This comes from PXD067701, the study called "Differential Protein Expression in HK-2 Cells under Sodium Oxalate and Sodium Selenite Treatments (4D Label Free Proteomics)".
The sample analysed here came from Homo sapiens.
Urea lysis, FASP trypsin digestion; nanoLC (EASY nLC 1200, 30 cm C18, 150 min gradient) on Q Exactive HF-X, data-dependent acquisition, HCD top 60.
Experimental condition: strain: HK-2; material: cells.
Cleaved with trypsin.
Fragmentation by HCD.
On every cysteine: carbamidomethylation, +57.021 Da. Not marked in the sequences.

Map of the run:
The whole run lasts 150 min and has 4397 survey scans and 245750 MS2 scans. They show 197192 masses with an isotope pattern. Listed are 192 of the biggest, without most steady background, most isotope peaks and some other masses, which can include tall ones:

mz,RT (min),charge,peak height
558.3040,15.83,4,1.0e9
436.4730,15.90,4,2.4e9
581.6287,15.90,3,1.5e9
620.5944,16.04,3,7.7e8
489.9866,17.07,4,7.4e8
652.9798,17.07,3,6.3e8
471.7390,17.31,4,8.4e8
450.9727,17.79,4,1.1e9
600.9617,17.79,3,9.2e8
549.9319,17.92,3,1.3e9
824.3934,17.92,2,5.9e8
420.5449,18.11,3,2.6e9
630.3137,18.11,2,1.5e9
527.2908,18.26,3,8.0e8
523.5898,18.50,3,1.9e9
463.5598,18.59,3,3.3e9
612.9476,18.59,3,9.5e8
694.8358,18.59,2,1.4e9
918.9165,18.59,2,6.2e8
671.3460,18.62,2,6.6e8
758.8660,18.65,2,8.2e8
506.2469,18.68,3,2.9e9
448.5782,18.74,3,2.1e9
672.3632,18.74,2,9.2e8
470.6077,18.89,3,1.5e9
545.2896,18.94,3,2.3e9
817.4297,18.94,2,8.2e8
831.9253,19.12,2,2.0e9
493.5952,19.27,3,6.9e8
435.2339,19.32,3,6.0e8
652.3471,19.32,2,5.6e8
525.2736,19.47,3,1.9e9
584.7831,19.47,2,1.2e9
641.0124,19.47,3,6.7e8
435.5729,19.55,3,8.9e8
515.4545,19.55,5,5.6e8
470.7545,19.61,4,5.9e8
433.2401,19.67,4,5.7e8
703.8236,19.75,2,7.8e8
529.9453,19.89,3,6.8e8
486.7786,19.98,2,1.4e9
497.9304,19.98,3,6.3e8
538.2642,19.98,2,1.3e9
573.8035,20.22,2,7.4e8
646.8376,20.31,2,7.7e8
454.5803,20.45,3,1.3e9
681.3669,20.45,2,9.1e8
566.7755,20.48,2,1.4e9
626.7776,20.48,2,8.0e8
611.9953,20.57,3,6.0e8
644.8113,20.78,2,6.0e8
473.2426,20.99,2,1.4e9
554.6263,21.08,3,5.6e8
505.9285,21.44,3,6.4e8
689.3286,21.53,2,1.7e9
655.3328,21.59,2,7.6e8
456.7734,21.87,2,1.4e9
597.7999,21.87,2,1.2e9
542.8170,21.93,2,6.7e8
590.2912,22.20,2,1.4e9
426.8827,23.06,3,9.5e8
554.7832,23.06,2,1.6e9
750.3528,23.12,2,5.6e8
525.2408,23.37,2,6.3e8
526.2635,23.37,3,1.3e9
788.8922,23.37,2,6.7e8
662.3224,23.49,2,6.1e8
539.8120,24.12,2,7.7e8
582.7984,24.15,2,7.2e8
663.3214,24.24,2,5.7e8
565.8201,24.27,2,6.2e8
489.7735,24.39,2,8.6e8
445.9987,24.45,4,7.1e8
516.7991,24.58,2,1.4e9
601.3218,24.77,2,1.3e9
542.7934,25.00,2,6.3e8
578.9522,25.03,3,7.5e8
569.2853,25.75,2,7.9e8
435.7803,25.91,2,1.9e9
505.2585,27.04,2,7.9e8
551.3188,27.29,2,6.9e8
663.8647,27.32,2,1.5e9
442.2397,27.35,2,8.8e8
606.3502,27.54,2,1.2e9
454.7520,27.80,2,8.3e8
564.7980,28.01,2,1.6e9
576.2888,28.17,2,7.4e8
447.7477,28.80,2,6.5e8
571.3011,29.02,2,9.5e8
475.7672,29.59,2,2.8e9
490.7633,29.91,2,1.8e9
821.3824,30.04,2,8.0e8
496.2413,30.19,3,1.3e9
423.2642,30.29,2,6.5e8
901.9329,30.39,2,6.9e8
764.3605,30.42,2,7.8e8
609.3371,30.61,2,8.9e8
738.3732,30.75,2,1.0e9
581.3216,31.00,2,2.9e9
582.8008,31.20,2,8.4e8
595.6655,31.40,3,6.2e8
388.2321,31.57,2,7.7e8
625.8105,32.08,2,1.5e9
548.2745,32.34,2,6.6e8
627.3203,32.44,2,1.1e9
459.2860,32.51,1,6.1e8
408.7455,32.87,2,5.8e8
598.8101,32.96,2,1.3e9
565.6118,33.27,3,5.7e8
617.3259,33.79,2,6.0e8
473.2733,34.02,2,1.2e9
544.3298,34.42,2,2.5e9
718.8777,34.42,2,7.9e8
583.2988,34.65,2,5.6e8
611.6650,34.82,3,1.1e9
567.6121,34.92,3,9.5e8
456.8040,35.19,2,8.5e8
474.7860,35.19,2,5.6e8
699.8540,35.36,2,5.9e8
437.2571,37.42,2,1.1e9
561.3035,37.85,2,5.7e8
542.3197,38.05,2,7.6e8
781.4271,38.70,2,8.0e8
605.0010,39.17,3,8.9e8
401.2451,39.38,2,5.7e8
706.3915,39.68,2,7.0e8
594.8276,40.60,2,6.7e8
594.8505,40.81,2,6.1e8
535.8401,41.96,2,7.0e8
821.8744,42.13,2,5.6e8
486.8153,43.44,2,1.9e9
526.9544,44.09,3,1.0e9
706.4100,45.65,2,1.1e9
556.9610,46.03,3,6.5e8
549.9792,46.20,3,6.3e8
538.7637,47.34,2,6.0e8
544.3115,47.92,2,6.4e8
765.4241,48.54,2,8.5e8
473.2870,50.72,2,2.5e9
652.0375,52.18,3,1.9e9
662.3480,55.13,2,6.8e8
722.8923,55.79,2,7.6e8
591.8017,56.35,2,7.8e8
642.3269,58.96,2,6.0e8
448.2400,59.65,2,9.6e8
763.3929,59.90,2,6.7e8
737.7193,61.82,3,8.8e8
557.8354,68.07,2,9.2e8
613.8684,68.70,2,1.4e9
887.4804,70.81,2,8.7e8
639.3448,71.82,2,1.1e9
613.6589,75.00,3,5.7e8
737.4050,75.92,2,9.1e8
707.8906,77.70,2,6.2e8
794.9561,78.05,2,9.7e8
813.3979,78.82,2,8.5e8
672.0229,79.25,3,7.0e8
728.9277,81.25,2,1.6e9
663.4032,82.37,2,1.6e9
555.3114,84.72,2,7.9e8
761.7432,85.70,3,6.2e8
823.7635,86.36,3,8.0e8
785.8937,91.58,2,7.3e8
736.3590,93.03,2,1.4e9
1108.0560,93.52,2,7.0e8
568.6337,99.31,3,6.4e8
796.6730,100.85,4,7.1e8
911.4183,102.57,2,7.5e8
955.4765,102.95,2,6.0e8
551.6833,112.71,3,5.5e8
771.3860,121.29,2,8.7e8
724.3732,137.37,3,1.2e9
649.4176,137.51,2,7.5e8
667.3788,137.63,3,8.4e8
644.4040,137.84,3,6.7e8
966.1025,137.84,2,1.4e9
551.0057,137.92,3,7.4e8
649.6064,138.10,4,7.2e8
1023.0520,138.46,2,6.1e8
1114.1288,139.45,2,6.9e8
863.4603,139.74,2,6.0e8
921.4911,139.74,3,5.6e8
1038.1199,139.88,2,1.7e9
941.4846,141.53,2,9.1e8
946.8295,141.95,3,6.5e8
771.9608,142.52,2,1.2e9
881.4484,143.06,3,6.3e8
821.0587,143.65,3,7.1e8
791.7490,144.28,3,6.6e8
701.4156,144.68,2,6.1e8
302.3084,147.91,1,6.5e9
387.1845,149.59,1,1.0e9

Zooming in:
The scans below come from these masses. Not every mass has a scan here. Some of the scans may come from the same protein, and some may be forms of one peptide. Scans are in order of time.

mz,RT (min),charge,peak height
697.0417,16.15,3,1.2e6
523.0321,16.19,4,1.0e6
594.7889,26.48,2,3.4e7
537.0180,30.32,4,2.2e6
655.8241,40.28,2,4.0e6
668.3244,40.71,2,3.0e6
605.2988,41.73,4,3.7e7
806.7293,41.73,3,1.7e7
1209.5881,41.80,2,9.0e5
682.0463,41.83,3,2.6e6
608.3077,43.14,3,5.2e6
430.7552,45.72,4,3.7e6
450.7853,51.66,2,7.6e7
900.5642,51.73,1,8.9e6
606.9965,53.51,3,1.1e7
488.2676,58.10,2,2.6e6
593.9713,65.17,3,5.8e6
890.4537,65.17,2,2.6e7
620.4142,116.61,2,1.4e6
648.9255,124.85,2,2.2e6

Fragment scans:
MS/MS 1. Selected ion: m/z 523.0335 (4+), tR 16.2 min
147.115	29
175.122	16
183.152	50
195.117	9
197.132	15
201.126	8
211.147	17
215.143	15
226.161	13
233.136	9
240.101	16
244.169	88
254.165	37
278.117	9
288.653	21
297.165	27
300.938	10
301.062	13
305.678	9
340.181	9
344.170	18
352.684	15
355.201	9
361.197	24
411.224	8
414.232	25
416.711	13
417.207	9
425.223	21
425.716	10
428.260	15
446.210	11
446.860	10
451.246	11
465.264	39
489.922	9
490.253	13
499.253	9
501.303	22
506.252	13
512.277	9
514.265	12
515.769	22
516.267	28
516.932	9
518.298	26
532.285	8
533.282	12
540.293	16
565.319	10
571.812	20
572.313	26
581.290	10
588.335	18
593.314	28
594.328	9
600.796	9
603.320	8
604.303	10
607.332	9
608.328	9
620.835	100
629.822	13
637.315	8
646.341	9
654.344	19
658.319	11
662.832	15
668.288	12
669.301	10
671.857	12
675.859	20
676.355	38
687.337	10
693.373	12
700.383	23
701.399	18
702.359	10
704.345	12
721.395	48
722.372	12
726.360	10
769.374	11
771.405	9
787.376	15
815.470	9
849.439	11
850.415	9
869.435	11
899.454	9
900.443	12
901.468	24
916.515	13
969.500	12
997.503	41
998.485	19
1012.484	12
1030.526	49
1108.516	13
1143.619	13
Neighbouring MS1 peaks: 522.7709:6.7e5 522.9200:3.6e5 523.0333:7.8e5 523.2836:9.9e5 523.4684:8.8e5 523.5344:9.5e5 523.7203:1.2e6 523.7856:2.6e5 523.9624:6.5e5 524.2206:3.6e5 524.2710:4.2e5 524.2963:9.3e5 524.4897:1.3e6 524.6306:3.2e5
Peaks accounted for:
147.115 → y1 +K
244.169 → y2 +P
901.468 → y8
451.246 → y8++
1030.526 → y9 +E
515.769 → y9++
1143.619 → y10 +I
572.313 → y10++
620.835 → y11++ +P
414.232 → y11+++
254.165 → b2 +RP
465.264 → b4 +PN
233.136 → b4++
593.314 → b5 +Q
297.165 → b5++
721.395 → b6 +Q
361.197 → b6++
849.439 → b7 +Q
425.223 → b7++
355.201 → y3-H2O
675.859 → y12-H2O++
676.355 → y12-NH3++
288.653 → b5-NH3++
704.345 → b6-NH3
352.684 → b6-NH3++
416.711 → b7-NH3++
722.372 → b13-H2O++
183.152 → internal PI-CO
195.117 → internal PP
211.147 → internal PI
516.267 → y9++ iso1
Likeliest peptide: RPPNQQQPIEGTDRVEPK
Estimated confidence: 99%
Source protein: Y-box-binding protein 2 (YBX2, Q9Y2T7)

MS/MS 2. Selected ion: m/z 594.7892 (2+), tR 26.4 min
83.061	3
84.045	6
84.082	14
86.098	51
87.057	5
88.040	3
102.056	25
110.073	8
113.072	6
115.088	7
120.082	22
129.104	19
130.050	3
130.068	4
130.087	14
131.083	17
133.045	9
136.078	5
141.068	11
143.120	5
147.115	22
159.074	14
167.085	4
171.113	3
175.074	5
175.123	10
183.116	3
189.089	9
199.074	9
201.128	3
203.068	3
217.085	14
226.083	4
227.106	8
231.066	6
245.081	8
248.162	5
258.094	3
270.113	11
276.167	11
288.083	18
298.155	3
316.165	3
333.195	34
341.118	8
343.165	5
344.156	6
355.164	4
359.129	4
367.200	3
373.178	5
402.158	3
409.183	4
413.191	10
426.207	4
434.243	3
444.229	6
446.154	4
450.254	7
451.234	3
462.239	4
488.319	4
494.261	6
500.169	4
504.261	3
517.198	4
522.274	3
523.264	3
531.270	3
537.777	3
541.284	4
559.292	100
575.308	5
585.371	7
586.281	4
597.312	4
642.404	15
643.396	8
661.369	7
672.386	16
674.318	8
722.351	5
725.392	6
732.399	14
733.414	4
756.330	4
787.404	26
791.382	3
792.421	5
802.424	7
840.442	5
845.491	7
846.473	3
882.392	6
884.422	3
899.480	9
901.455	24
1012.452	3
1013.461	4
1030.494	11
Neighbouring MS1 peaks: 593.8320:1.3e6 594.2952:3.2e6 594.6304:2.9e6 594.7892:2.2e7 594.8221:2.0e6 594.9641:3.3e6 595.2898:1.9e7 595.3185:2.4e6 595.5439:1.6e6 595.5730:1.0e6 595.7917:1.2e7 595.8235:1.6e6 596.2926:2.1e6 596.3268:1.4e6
Peaks accounted for:
147.115 → y1 +K
333.195 → y2 +W
462.239 → y3 +E
559.292 → y4 +P
672.386 → y5 +L
787.404 → y6 +D
901.455 → y7 +N
451.234 → y7++
1030.494 → y8 +E
159.074 → b2 +AS
402.158 → b4 +EN
517.198 → b5 +D
129.104 → y1-H2O
130.087 → y1-NH3
316.165 → y2-NH3
444.229 → y3-H2O
541.284 → y4-H2O
884.422 → y7-NH3
1013.461 → y8-NH3
141.068 → b2-H2O
270.113 → b3-H2O
500.169 → b5-NH3
131.083 → a2
586.281 → precursor-NH3++
189.089 → internal SE-CO
199.074 → internal SE-H2O
217.085 → internal SE
227.106 → internal PE
343.165 → internal NDL
446.154 → internal SEND
84.045 → immonium E-H2O
84.082 → immonium K-NH3
86.098 → immonium L/I
87.057 → immonium N
88.040 → immonium D
102.056 → immonium E
Likeliest peptide: ASENDLPEWK
Estimated confidence: 99%
Source protein: Ran-specific GTPase-activating protein (RANBP1, P43487)

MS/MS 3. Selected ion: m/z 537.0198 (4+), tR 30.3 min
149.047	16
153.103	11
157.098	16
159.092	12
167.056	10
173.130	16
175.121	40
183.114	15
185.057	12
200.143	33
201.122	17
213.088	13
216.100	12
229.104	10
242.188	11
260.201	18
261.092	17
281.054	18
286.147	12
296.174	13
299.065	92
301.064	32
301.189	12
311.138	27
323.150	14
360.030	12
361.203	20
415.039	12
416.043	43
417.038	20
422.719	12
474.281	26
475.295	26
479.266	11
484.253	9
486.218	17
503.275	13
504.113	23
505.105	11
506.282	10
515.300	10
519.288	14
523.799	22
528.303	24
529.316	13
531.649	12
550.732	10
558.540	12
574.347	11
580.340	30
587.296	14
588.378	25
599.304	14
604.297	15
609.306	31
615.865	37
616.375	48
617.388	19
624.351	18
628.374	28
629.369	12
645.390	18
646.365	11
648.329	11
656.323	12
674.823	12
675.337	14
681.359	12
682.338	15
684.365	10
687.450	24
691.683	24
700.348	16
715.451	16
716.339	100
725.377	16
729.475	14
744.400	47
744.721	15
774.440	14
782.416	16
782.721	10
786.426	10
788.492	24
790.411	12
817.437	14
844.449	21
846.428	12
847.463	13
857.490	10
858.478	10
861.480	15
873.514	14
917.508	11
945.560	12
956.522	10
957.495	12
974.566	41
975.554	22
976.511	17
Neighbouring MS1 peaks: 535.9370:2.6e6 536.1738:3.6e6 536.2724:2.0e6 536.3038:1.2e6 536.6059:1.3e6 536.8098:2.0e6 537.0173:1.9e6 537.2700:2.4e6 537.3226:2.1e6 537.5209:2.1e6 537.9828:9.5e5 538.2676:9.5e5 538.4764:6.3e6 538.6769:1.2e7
Peaks accounted for:
175.121 → y1 +R
716.339 → y7
844.449 → y8 +K
422.719 → y8++
479.266 → y9++ +L
609.306 → y11++ +ME
674.823 → y12++ +M
323.150 → b3 +ANH
486.218 → b4 +Y
599.304 → b5 +I
700.348 → b6 +T
682.338 → b6-H2O
Likeliest peptide: ANHYITPMMELKPNAGSDR
Estimated confidence: 99%
Source protein: Ran-specific GTPase-activating protein (RANBP1, P43487)

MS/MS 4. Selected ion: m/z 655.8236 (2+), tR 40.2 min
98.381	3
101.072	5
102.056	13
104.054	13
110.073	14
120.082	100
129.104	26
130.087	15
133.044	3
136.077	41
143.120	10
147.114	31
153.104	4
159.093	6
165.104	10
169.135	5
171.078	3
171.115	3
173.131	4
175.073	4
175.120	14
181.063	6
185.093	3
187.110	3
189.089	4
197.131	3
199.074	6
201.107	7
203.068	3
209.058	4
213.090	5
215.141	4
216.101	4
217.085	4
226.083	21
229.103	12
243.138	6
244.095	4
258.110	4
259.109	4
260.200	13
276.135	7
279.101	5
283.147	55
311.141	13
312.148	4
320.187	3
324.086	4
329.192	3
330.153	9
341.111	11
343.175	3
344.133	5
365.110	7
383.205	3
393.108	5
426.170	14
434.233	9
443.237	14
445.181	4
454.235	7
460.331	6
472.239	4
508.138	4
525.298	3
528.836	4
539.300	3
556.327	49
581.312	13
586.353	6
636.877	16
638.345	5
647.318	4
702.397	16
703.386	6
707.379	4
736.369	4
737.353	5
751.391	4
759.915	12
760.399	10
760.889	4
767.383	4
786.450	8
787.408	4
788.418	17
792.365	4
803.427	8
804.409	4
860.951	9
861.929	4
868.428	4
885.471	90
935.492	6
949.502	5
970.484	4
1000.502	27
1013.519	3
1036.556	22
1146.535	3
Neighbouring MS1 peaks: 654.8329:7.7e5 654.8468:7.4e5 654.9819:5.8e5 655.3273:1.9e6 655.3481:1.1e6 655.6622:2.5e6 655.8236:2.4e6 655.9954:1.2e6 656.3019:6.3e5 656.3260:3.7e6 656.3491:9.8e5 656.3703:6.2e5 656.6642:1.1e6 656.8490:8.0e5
Peaks accounted for:
175.120 → y1 +R
556.327 → y5
329.192 → y6++ +T
788.418 → y7 +M
885.471 → y8 +P
443.237 → y8++
1000.502 → y9 +D
311.141 → b2 +FY
426.170 → b3 +D
343.175 → y3-NH3
539.300 → y5-NH3
320.187 → y6-H2O++
434.233 → y8-H2O++
1146.535 → y10-NH3
283.147 → a2
647.318 → precursor-NH3++
169.135 → internal PV-CO
185.093 → internal DP-CO
197.131 → internal PV
201.107 → internal PM-CO
213.090 → internal DP
229.103 → internal PM
279.101 → internal YD
330.153 → internal PMT
344.133 → internal DPM
445.181 → internal DPMT
104.054 → immonium M
120.082 → immonium F
136.077 → immonium Y
Likeliest peptide: FYDPMTPVNAR
Estimated confidence: 99%
Source protein: Claudin-1 (CLDN1, O95832)

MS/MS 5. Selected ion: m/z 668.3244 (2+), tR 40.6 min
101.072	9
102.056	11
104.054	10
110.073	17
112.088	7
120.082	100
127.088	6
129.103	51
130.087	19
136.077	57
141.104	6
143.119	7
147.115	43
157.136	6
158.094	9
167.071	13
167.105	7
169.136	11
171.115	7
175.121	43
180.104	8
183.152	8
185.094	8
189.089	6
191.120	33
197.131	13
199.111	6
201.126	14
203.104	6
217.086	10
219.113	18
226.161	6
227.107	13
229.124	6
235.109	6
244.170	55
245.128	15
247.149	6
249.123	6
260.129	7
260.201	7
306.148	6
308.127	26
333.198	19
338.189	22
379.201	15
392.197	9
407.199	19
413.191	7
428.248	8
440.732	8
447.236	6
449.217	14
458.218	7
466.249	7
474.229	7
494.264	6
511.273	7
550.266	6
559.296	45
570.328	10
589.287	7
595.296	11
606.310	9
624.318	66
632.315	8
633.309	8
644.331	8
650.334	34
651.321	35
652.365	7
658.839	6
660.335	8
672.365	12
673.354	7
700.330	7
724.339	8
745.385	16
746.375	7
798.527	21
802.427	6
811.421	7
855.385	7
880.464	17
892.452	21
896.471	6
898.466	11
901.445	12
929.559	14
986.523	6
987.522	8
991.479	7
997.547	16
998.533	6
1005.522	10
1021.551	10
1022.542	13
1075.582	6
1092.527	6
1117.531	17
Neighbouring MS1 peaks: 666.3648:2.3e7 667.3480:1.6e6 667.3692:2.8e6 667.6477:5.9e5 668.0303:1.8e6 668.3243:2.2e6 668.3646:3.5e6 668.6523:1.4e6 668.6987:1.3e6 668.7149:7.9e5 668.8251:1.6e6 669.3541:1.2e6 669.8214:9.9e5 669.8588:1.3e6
Against scan 2, the neutral mass is about 147.07 Da heavier. The peaks in common include that scan's y1, y2, y4 and y7. Moved by the same mass: scan 2's b2 to 306.148 (b3 here).
Peaks accounted for:
147.115 → y1 +K
333.198 → y2 +W
559.296 → y4 +PE
672.365 → y5 +L
901.445 → y7 +ND
1117.531 → y9 +SE
219.113 → b2 +FA
306.148 → b3 +S
129.103 → y1-H2O
130.087 → y1-NH3
550.266 → y9-H2O++
191.120 → a2
102.056 → immonium E
120.082 → immonium F
Likeliest peptide: FASENDLPEWK
Estimated confidence: 99%
Source protein: Ran-specific GTPase-activating protein (RANBP1, P43487)
Probable co-eluting peptide: KVASPSPSGSVLFTDEGVPK (3+), giving y2 244.170, b6 570.328, y6 644.331, y7 745.385, y8 892.452, b11 997.547

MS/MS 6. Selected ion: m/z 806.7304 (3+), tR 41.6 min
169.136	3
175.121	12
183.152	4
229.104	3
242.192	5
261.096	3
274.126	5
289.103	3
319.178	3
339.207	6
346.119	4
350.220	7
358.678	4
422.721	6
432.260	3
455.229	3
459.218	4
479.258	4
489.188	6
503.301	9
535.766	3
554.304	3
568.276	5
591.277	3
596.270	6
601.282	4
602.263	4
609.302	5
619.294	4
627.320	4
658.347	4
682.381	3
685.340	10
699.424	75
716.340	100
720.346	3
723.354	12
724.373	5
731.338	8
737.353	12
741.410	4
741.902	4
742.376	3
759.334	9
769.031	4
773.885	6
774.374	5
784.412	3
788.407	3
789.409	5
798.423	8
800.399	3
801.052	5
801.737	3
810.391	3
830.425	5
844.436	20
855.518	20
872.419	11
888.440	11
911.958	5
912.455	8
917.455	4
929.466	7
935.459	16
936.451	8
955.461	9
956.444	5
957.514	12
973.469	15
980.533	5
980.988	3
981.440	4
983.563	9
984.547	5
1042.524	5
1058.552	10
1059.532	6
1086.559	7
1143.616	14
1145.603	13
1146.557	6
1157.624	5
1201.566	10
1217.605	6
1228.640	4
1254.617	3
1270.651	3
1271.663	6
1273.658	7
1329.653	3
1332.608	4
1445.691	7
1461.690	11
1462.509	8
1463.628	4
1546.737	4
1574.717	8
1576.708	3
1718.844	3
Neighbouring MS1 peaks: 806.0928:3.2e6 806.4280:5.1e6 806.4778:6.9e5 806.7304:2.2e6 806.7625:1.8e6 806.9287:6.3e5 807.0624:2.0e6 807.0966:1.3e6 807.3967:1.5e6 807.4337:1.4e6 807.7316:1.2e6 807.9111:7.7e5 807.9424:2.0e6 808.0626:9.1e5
Compared with scan 3, this peptide measures about 273.12 Da heavier. The peaks in common include that scan's y1, y7, y8, y8++, y9++ and y11++. Shifted by that mass: scan 3's b3 to 596.270 (b5 here), b4 to 759.334 (b6 here), b5 to 872.419 (b7 here), b6 to 973.469 (b8 here).
Peaks accounted for:
175.121 → y1 +R
619.294 → y6
716.340 → y7 +P
358.678 → y7++
844.436 → y8 +K
422.721 → y8++
957.514 → y9 +L
479.258 → y9++
1086.559 → y10 +E
1217.605 → y11 +M
609.302 → y11++
1445.691 → y13 +PM
723.354 → y13++
1546.737 → y14 +T
773.885 → y14++
830.425 → y15++ +I
911.958 → y16++ +Y
769.031 → y20+++
274.126 → b2 +IC
596.270 → b5 +ANH
759.334 → b6 +Y
872.419 → b7 +I
973.469 → b8 +T
535.766 → b9++ +P
1201.566 → b10 +M
601.282 → b10++
1332.608 → b11 +M
731.338 → b12++ +E
1574.717 → b13 +L
602.263 → y6-NH3
955.461 → b8-H2O
956.444 → b8-NH3
568.276 → a5
801.052 → precursor-NH3+++
346.119 → internal CAN
489.188 → internal PMME
912.455 → y16++ iso1
Likeliest peptide: ICANHYITPMMELKPNAGSDR
Estimated confidence: 99%
Source protein: Ran-specific GTPase-activating protein (RANBP1, P43487)
Probable co-eluting peptide: KSEYTQPTPIQCQGVPVALSGR (3+), giving y3 319.178, y4 432.260, y5 503.301, y7 699.424, b6 737.353, y9 855.518, b8 935.459, b10 1145.603, y12 1271.663, b11 1273.658

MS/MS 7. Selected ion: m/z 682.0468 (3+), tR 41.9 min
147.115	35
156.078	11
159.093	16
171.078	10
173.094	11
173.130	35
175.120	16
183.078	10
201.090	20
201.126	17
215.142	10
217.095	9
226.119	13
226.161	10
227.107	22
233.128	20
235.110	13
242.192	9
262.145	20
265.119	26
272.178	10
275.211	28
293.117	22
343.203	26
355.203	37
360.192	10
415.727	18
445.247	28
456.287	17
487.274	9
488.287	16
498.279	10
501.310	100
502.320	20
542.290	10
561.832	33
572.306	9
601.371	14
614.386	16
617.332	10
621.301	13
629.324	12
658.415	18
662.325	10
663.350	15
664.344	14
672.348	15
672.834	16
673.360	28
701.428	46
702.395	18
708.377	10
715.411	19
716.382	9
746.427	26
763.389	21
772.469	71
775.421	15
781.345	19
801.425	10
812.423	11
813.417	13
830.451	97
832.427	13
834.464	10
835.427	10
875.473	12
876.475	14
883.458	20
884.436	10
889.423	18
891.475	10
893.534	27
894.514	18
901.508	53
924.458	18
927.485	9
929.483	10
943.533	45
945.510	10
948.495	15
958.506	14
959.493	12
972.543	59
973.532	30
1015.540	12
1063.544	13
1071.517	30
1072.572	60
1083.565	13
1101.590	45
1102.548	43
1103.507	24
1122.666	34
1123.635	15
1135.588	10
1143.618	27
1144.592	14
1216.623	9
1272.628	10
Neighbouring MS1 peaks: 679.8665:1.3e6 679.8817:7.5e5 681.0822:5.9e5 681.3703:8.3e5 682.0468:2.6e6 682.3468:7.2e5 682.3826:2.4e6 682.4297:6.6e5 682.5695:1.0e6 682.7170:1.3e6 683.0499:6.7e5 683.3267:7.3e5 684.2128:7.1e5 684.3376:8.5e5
Peaks accounted for:
147.115 → y1 +K
275.211 → y2 +K
501.310 → y4 +PE
614.386 → y5 +L
701.428 → y6 +S
772.469 → y7 +A
901.508 → y8 +E
972.543 → y9 +A
1101.590 → y10 +E
958.506 → y17++
226.161 → b2 +KP
488.287 → b4 +YV
601.371 → b5 +L
715.411 → b6 +N
830.451 → b7 +D
415.727 → b7++
943.533 → b8 +L
1072.572 → b9 +E
1143.618 → b10 +A
572.306 → b10++
1272.628 → b11 +E
672.348 → b12++ +A
1083.565 → y10-H2O
542.290 → y10-H2O++
812.423 → b7-H2O
813.417 → b7-NH3
663.350 → b12-H2O++
763.389 → b14-H2O++
173.094 → internal EA-CO
173.130 → internal SL-CO
183.078 → internal EA-H2O
201.090 → internal EA
201.126 → internal SL
355.203 → internal PEK
360.192 → internal PYV
Likeliest peptide: KPYVLNDLEAEASLPEKK
Estimated confidence: 99%
Source protein: Nucleolar protein 16 (NOP16, Q9Y3C1)

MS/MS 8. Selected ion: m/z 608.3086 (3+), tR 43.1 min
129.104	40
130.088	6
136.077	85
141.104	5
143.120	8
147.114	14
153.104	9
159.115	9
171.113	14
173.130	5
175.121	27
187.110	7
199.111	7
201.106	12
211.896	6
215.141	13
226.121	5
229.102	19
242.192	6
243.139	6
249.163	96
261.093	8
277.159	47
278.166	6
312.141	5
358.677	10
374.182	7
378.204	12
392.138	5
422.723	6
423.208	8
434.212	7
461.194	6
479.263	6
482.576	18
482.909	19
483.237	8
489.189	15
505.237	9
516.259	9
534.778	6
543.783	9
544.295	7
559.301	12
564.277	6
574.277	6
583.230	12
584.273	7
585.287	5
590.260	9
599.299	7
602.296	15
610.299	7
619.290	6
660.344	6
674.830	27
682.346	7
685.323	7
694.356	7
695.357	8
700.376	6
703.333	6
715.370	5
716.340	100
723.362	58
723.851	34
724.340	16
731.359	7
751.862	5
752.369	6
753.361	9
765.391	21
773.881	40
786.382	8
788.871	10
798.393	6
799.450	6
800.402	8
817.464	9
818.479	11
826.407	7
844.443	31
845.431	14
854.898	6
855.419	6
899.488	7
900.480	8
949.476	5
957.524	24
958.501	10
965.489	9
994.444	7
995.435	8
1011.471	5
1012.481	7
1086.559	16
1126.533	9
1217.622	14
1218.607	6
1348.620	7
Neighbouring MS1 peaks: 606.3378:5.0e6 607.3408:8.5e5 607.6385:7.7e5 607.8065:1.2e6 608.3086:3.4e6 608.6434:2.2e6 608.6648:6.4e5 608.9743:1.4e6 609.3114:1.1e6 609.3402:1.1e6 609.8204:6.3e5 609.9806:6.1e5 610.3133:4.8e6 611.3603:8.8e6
Against scan 3, the neutral mass is about 322.15 Da lighter. Recurring here: that scan's y1, y7, y8, y8++, y9++ and y12++. Moved by the same mass: that scan's b5 to 277.159 (b2 here), b6 to 378.204 (b3 here).
Peaks accounted for:
175.121 → y1 +R
434.212 → y4 +GSD
505.237 → y5 +A
619.290 → y6 +N
716.340 → y7 +P
358.677 → y7++
844.443 → y8 +K
422.723 → y8++
957.524 → y9 +L
479.263 → y9++
1086.559 → y10 +E
543.783 → y10++
1217.622 → y11 +M
1348.620 → y12 +M
674.830 → y12++
723.362 → y13++ +P
482.576 → y13+++
773.881 → y14++ +T
516.259 → y14+++
277.159 → b2 +YI
378.204 → b3 +T
695.357 → b12++
723.851 → b13++ +G
826.407 → y8-H2O
534.778 → y10-H2O++
249.163 → a2
602.296 → precursor-H2O+++
171.113 → internal TP-CO
199.111 → internal TP
201.106 → internal PM-CO
215.141 → internal IT
229.102 → internal PM
261.093 → internal ME
392.138 → internal MME
461.194 → internal TPMM
489.189 → internal PMME
136.077 → immonium Y
482.909 → y13+++ iso1
Likeliest peptide: YITPMMELKPNAGSDR
Estimated confidence: 99%
Source protein: Ran-specific GTPase-activating protein (RANBP1, P43487)

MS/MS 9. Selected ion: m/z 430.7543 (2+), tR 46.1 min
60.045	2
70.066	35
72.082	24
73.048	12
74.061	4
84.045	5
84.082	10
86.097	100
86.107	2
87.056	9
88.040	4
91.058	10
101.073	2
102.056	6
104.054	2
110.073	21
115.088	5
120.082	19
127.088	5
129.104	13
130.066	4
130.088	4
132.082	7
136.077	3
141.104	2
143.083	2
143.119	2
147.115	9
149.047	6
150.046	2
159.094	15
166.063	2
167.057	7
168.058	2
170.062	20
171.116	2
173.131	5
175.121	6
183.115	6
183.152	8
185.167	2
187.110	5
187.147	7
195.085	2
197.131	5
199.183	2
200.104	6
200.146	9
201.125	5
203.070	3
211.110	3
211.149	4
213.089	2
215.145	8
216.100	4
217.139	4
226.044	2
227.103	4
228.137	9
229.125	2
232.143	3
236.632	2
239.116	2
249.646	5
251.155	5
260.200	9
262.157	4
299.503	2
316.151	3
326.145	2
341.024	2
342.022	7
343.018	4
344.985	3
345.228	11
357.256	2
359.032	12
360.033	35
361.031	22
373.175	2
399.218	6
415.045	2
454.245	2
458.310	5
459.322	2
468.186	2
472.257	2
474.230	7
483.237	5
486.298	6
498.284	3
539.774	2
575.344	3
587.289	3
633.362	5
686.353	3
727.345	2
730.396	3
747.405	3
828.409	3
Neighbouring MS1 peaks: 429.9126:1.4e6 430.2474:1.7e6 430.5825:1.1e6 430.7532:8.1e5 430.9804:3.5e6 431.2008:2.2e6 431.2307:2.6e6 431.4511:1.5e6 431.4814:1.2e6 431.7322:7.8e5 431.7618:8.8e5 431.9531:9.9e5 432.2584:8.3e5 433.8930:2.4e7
Peaks accounted for:
147.115 → y1 +K
260.200 → y2 +I
486.298 → y4 +PE
633.362 → y5 +F
747.405 → y6 +N
228.137 → b2 +LN
472.257 → b4 +FP
129.104 → y1-H2O
130.088 → y1-NH3
211.110 → b2-NH3
454.245 → b4-H2O
70.066 → immonium P
84.045 → immonium E-H2O
84.082 → immonium K-NH3
86.097 → immonium L/I
87.056 → immonium N
102.056 → immonium E
120.082 → immonium F
Likeliest peptide: LNFPEIK
Estimated confidence: 85%
Source protein: Nucleolar complex protein 2 homolog (NOC2L, Q9Y3T9)

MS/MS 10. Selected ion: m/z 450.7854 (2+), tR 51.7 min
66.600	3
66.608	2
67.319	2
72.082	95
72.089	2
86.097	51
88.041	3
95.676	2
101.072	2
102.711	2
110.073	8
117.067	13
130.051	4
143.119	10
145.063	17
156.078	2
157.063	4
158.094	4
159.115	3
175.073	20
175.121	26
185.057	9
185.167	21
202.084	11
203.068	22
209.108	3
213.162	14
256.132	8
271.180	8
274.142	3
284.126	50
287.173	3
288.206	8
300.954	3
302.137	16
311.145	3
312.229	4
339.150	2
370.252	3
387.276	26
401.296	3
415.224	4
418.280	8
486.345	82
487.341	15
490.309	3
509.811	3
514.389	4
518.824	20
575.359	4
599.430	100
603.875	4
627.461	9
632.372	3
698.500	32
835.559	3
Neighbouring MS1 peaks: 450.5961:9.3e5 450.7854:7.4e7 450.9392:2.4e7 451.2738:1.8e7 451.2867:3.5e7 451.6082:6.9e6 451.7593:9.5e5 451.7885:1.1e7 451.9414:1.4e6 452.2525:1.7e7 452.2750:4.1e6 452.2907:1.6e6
Peaks accounted for:
175.121 → y1 +R
288.206 → y2 +L
387.276 → y3 +V
486.345 → y4 +V
599.430 → y5 +I
698.500 → y6 +V
203.068 → b2 +DS
302.137 → b3 +V
415.224 → b4 +I
158.094 → y1-NH3
271.180 → y2-NH3
370.252 → y3-NH3
185.057 → b2-H2O
284.126 → b3-H2O
88.041 → a1
175.073 → a2
274.142 → a3
185.167 → internal VI-CO
213.162 → internal VI
312.229 → internal VIV
72.082 → immonium V
86.097 → immonium L/I
Likeliest peptide: DSVIVVLR
Estimated confidence: 99%
Source protein: Small nuclear ribonucleoprotein Sm D2 (SNRPD2, P62316)

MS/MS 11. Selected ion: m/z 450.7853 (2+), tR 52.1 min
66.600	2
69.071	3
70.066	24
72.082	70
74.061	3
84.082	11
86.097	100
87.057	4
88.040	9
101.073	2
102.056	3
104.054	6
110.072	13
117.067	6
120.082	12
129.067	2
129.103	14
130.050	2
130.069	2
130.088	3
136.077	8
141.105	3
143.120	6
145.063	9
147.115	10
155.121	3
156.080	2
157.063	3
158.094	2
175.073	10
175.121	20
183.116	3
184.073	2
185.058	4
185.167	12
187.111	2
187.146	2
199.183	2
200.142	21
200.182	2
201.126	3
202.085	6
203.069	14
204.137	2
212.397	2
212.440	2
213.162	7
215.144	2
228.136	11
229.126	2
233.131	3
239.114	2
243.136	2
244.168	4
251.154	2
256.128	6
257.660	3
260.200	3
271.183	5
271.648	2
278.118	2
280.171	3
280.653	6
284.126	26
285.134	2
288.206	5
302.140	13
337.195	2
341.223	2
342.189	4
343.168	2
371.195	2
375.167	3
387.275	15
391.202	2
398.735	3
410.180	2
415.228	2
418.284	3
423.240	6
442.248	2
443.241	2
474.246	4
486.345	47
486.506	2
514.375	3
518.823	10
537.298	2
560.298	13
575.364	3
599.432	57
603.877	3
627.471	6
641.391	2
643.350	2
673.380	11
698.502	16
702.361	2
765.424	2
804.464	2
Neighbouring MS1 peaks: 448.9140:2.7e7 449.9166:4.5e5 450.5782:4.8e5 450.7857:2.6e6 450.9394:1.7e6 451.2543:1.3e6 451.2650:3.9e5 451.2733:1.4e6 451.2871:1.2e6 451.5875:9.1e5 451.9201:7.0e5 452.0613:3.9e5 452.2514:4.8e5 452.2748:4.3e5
The same precursor as scan 10 and at about the same time. Recurring here: scan 10's b3, b4, y1, y2, y3, y4, y5 and y6.
Peaks accounted for:
175.121 → y1 +R
288.206 → y2 +L
387.275 → y3 +V
486.345 → y4 +V
599.432 → y5 +I
698.502 → y6 +V
203.069 → b2 +DS
302.140 → b3 +V
415.228 → b4 +I
158.094 → y1-NH3
271.183 → y2-NH3
185.058 → b2-H2O
284.126 → b3-H2O
88.040 → a1
175.073 → a2
185.167 → internal VI-CO
187.111 → internal SV
213.162 → internal VI
72.082 → immonium V
86.097 → immonium L/I
Likeliest peptide: DSVIVVLR
Estimated confidence: 99%
Source protein: Small nuclear ribonucleoprotein Sm D2 (SNRPD2, P62316)

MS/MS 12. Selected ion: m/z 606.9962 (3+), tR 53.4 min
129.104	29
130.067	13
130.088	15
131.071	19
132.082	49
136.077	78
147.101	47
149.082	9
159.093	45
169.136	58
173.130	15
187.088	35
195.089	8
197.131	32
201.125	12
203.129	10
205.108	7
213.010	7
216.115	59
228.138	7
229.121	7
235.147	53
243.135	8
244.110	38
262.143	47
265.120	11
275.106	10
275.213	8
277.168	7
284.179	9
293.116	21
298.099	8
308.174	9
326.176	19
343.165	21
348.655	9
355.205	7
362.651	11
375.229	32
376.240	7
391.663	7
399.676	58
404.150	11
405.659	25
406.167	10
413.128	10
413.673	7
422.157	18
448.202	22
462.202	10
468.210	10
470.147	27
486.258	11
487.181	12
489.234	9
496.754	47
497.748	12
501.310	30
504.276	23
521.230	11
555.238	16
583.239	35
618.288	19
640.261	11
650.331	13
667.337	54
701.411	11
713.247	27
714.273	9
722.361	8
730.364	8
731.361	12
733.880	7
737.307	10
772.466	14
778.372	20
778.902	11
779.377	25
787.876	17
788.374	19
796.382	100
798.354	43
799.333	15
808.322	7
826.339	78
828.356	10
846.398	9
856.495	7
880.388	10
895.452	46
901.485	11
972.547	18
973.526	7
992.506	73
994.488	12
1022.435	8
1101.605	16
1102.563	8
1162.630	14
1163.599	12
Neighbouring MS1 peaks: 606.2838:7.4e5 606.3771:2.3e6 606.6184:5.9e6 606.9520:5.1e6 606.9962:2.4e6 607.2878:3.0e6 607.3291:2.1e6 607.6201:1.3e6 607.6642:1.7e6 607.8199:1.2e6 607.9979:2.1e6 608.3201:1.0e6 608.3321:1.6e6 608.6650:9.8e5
Relative to scan 7, this peptide measures about 225.15 Da lighter. The peaks in common include that scan's y2, y4, y6, y7 and y9.
Peaks accounted for:
275.213 → y2 +KK
501.310 → y4 +PE
701.411 → y6 +SL
772.466 → y7 +A
901.485 → y8 +E
972.547 → y9 +A
722.361 → y13++
778.902 → y14++ +L
130.088 → y1-NH3
235.147 → a2
136.077 → immonium Y
Likeliest peptide: YVLNDLEAEASLPEKK
Estimated confidence: 70%
Source protein: Nucleolar protein 16 (NOP16, Q9Y3C1), if the peptide is right

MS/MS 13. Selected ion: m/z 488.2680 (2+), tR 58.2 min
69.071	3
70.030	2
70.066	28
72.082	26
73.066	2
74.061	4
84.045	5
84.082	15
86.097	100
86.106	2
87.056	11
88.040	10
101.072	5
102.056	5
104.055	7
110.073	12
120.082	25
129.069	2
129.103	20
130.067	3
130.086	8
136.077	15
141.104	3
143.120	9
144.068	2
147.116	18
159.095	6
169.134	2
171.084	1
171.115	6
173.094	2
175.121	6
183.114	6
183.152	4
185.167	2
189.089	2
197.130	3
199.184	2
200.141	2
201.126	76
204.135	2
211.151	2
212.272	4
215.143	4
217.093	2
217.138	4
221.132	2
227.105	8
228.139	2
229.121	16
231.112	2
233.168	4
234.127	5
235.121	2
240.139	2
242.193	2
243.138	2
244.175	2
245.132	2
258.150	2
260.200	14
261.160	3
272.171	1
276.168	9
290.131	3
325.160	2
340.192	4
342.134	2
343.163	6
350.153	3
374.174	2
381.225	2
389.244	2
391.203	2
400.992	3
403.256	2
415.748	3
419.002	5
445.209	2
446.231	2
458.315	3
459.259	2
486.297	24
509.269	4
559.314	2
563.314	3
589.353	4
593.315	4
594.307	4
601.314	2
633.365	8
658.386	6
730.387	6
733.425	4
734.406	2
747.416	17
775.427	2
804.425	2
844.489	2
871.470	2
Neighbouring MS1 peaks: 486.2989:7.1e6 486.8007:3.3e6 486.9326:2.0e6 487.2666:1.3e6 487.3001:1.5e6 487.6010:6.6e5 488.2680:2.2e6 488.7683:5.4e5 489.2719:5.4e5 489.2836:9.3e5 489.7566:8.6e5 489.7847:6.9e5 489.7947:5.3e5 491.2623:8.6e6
Relative to scan 9, the neutral mass is about 115.03 Da heavier. The peaks in common include that scan's y1, y2, y4, y5 and y6. Moved by the same mass: that scan's b2 to 343.163 (b3 here).
Peaks accounted for:
147.116 → y1 +K
260.200 → y2 +I
389.244 → y3 +E
486.297 → y4 +P
633.365 → y5 +F
747.416 → y6 +N
229.121 → b2 +DL
343.163 → b3 +N
129.103 → y1-H2O
130.086 → y1-NH3
730.387 → y6-NH3
325.160 → b3-H2O
88.040 → a1
201.126 → a2
200.141 → internal LN-CO
215.143 → internal EI-CO
217.138 → internal FP-CO
227.105 → internal PE
228.139 → internal LN
243.138 → internal EI
245.132 → internal FP
340.192 → internal PEI
374.174 → internal FPE
70.066 → immonium P
84.045 → immonium E-H2O
84.082 → immonium K-NH3
86.097 → immonium L/I
87.056 → immonium N
102.056 → immonium E
120.082 → immonium F
Likeliest peptide: DLNFPEIK
Estimated confidence: 99%
Source protein: Nucleolar complex protein 2 homolog (NOC2L, Q9Y3T9)

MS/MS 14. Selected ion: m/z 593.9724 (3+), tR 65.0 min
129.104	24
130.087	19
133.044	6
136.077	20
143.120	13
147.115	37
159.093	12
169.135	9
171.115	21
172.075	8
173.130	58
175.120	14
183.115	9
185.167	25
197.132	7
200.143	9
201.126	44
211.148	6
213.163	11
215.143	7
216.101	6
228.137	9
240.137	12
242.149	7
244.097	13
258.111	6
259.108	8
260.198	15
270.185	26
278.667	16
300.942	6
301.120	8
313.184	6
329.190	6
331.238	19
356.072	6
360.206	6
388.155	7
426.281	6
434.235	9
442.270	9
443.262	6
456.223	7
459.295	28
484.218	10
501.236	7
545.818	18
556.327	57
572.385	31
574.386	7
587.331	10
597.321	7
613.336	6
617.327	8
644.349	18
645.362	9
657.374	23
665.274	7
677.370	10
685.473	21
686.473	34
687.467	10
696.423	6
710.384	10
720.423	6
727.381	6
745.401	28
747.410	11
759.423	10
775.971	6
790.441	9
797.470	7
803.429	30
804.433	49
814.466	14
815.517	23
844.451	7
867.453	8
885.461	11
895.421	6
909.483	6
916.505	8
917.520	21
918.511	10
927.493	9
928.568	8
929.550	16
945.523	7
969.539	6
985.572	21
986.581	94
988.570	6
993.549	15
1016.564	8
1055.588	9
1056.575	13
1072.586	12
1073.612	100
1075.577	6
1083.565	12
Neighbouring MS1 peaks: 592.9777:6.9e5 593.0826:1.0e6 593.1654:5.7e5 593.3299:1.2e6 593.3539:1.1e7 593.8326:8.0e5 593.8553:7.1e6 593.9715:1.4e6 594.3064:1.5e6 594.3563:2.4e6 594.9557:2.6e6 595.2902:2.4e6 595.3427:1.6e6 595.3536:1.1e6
Compared with scan 4, this peptide measures about 469.26 Da heavier. Shared peaks include that scan's y1, y5, y6++ and y8. Moved by the same mass: that scan's b3 to 895.421 (b7 here).
Peaks accounted for:
175.120 → y1 +R
360.206 → y3 +NA
556.327 → y5 +PV
278.667 → y5++
657.374 → y6 +T
329.190 → y6++
885.461 → y8 +PM
213.163 → b2 +IV
617.327 → b5 +QEF
895.421 → b7 +YD
867.453 → y8-H2O
434.235 → y8-H2O++
185.167 → a2
136.077 → immonium Y
Likeliest peptide: IVQEFYDPMTPVNAR
Estimated confidence: 90%
Source protein: Claudin-1 (CLDN1, O95832)

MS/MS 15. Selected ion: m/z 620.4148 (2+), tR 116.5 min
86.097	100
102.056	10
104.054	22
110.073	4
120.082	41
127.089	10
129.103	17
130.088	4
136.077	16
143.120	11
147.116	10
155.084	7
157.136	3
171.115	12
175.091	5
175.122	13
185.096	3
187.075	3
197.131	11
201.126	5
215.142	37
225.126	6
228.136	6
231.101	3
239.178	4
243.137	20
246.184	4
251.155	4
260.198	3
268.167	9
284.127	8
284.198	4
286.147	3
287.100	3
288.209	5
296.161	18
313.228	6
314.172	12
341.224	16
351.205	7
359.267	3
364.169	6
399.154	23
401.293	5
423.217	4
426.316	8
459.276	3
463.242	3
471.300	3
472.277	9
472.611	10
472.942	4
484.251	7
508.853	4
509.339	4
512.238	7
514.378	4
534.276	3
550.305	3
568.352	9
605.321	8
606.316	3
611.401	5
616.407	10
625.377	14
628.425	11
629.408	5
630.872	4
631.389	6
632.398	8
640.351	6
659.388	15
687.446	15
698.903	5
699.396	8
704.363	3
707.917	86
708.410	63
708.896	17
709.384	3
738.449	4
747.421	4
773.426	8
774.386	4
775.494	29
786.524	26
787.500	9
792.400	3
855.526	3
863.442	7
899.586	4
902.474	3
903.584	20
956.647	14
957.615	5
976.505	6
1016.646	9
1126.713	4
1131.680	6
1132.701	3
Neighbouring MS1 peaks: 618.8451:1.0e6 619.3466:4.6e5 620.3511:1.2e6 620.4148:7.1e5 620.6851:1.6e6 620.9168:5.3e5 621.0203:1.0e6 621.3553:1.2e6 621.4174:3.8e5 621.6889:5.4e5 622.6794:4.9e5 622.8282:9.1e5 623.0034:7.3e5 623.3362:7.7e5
Peaks accounted for:
147.116 → y1 +K
246.184 → y2 +V
359.267 → y3 +L
616.407 → y6 +GSL
687.446 → y7 +A
786.524 → y8 +V
899.586 → y9 +I
1126.713 → y12 +GLG
171.115 → b2 +LG
284.198 → b3 +L
341.224 → b4 +G
129.103 → y1-H2O
130.088 → y1-NH3
143.120 → a2
313.228 → a4
611.401 → precursor-H2O++
228.136 → internal GLG
86.097 → immonium L/I
Likeliest peptide: LGLGIVAGSLLVK
Estimated confidence: 95%
Source protein: Mannose-P-dolichol utilization defect 1 protein (MPDU1, O75352)

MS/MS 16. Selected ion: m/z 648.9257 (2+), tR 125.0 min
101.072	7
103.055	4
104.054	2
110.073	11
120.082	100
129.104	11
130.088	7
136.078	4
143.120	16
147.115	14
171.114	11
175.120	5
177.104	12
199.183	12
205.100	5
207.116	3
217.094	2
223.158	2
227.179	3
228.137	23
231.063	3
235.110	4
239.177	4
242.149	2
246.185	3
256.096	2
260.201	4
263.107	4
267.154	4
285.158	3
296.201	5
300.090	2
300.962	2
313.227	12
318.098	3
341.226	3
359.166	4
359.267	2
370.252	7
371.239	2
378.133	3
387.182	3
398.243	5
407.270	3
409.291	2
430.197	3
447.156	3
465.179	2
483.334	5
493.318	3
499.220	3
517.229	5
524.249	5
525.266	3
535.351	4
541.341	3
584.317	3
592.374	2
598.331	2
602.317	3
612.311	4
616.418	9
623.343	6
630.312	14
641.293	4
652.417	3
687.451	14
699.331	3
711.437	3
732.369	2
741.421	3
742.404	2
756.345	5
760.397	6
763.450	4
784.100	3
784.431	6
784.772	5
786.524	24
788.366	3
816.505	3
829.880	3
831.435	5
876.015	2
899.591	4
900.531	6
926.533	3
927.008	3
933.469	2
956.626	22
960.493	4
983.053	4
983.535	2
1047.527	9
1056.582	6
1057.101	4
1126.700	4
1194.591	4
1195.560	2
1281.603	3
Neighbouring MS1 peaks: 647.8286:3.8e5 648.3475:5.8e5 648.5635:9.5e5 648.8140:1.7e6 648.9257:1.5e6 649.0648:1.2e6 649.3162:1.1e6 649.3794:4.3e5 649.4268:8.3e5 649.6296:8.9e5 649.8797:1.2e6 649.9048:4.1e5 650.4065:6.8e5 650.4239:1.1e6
Compared with scan 15, the neutral mass is about 57.02 Da heavier. The peaks in common include scan 15's y1, y2, y3, y6, y7, y8, y9 and y12. Moved by the same mass: scan 15's b2 to 228.137 (b3 here), b3 to 341.226 (b4 here), b4 to 398.243 (b5 here).
Peaks accounted for:
147.115 → y1 +K
246.185 → y2 +V
359.267 → y3 +L
616.418 → y6 +GSL
687.451 → y7 +A
786.524 → y8 +V
899.591 → y9 +I
956.626 → y10 +G
535.351 → y11++ +L
1126.700 → y12 +G
171.114 → b2 +GL
228.137 → b3 +G
341.226 → b4 +L
398.243 → b5 +G
129.104 → y1-H2O
130.088 → y1-NH3
493.318 → b6-H2O
592.374 → b7-H2O
143.120 → a2
313.227 → a4
Likeliest peptide: GLGLGIVAGSLLVK
Estimated confidence: 99%
Source protein: Mannose-P-dolichol utilization defect 1 protein (MPDU1, O75352)

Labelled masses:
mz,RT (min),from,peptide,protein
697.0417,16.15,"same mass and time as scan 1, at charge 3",RPPNQQQPIEGTDRVEPK,YBX2
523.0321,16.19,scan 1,RPPNQQQPIEGTDRVEPK,YBX2
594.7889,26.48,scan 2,ASENDLPEWK,RANBP1
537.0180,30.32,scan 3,ANHYITPMMELKPNAGSDR,RANBP1
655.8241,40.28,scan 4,FYDPMTPVNAR,CLDN1
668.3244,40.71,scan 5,FASENDLPEWK,RANBP1
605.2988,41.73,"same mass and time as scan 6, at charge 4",ICANHYITPMMELKPNAGSDR,RANBP1
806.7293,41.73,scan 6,ICANHYITPMMELKPNAGSDR,RANBP1
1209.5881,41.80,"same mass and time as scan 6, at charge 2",ICANHYITPMMELKPNAGSDR,RANBP1
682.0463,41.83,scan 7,KPYVLNDLEAEASLPEKK,NOP16
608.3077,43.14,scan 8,YITPMMELKPNAGSDR,RANBP1
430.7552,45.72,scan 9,LNFPEIK,NOC2L
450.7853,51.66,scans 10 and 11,DSVIVVLR,SNRPD2
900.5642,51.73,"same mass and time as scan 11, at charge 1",DSVIVVLR,SNRPD2
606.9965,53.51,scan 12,YVLNDLEAEASLPEKK (uncertain),"NOP16, if the peptide is right"
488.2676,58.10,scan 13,DLNFPEIK,NOC2L
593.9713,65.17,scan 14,IVQEFYDPMTPVNAR,CLDN1
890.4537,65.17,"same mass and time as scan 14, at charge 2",IVQEFYDPMTPVNAR,CLDN1
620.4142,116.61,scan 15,LGLGIVAGSLLVK,MPDU1
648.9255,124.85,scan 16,GLGLGIVAGSLLVK,MPDU1

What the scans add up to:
- Scans 2, 3, 5, 6 and 8: 5 peptides of Ran-specific GTPase-activating protein (RANBP1, P43487). These scans cover residues 58-68 and 98-118 of its 201 residues.
- Scans 4 and 14: 2 peptides of Claudin-1 (CLDN1, O95832). These scans cover residues 144-158 of its 211 residues.
- Scans 9 and 13: 2 peptides of Nucleolar complex protein 2 homolog (NOC2L, Q9Y3T9). These scans cover residues 642-649 of its 749 residues.
- Scans 15 and 16: 2 peptides of Mannose-P-dolichol utilization defect 1 protein (MPDU1, O75352). These scans cover residues 45-58 of its 247 residues.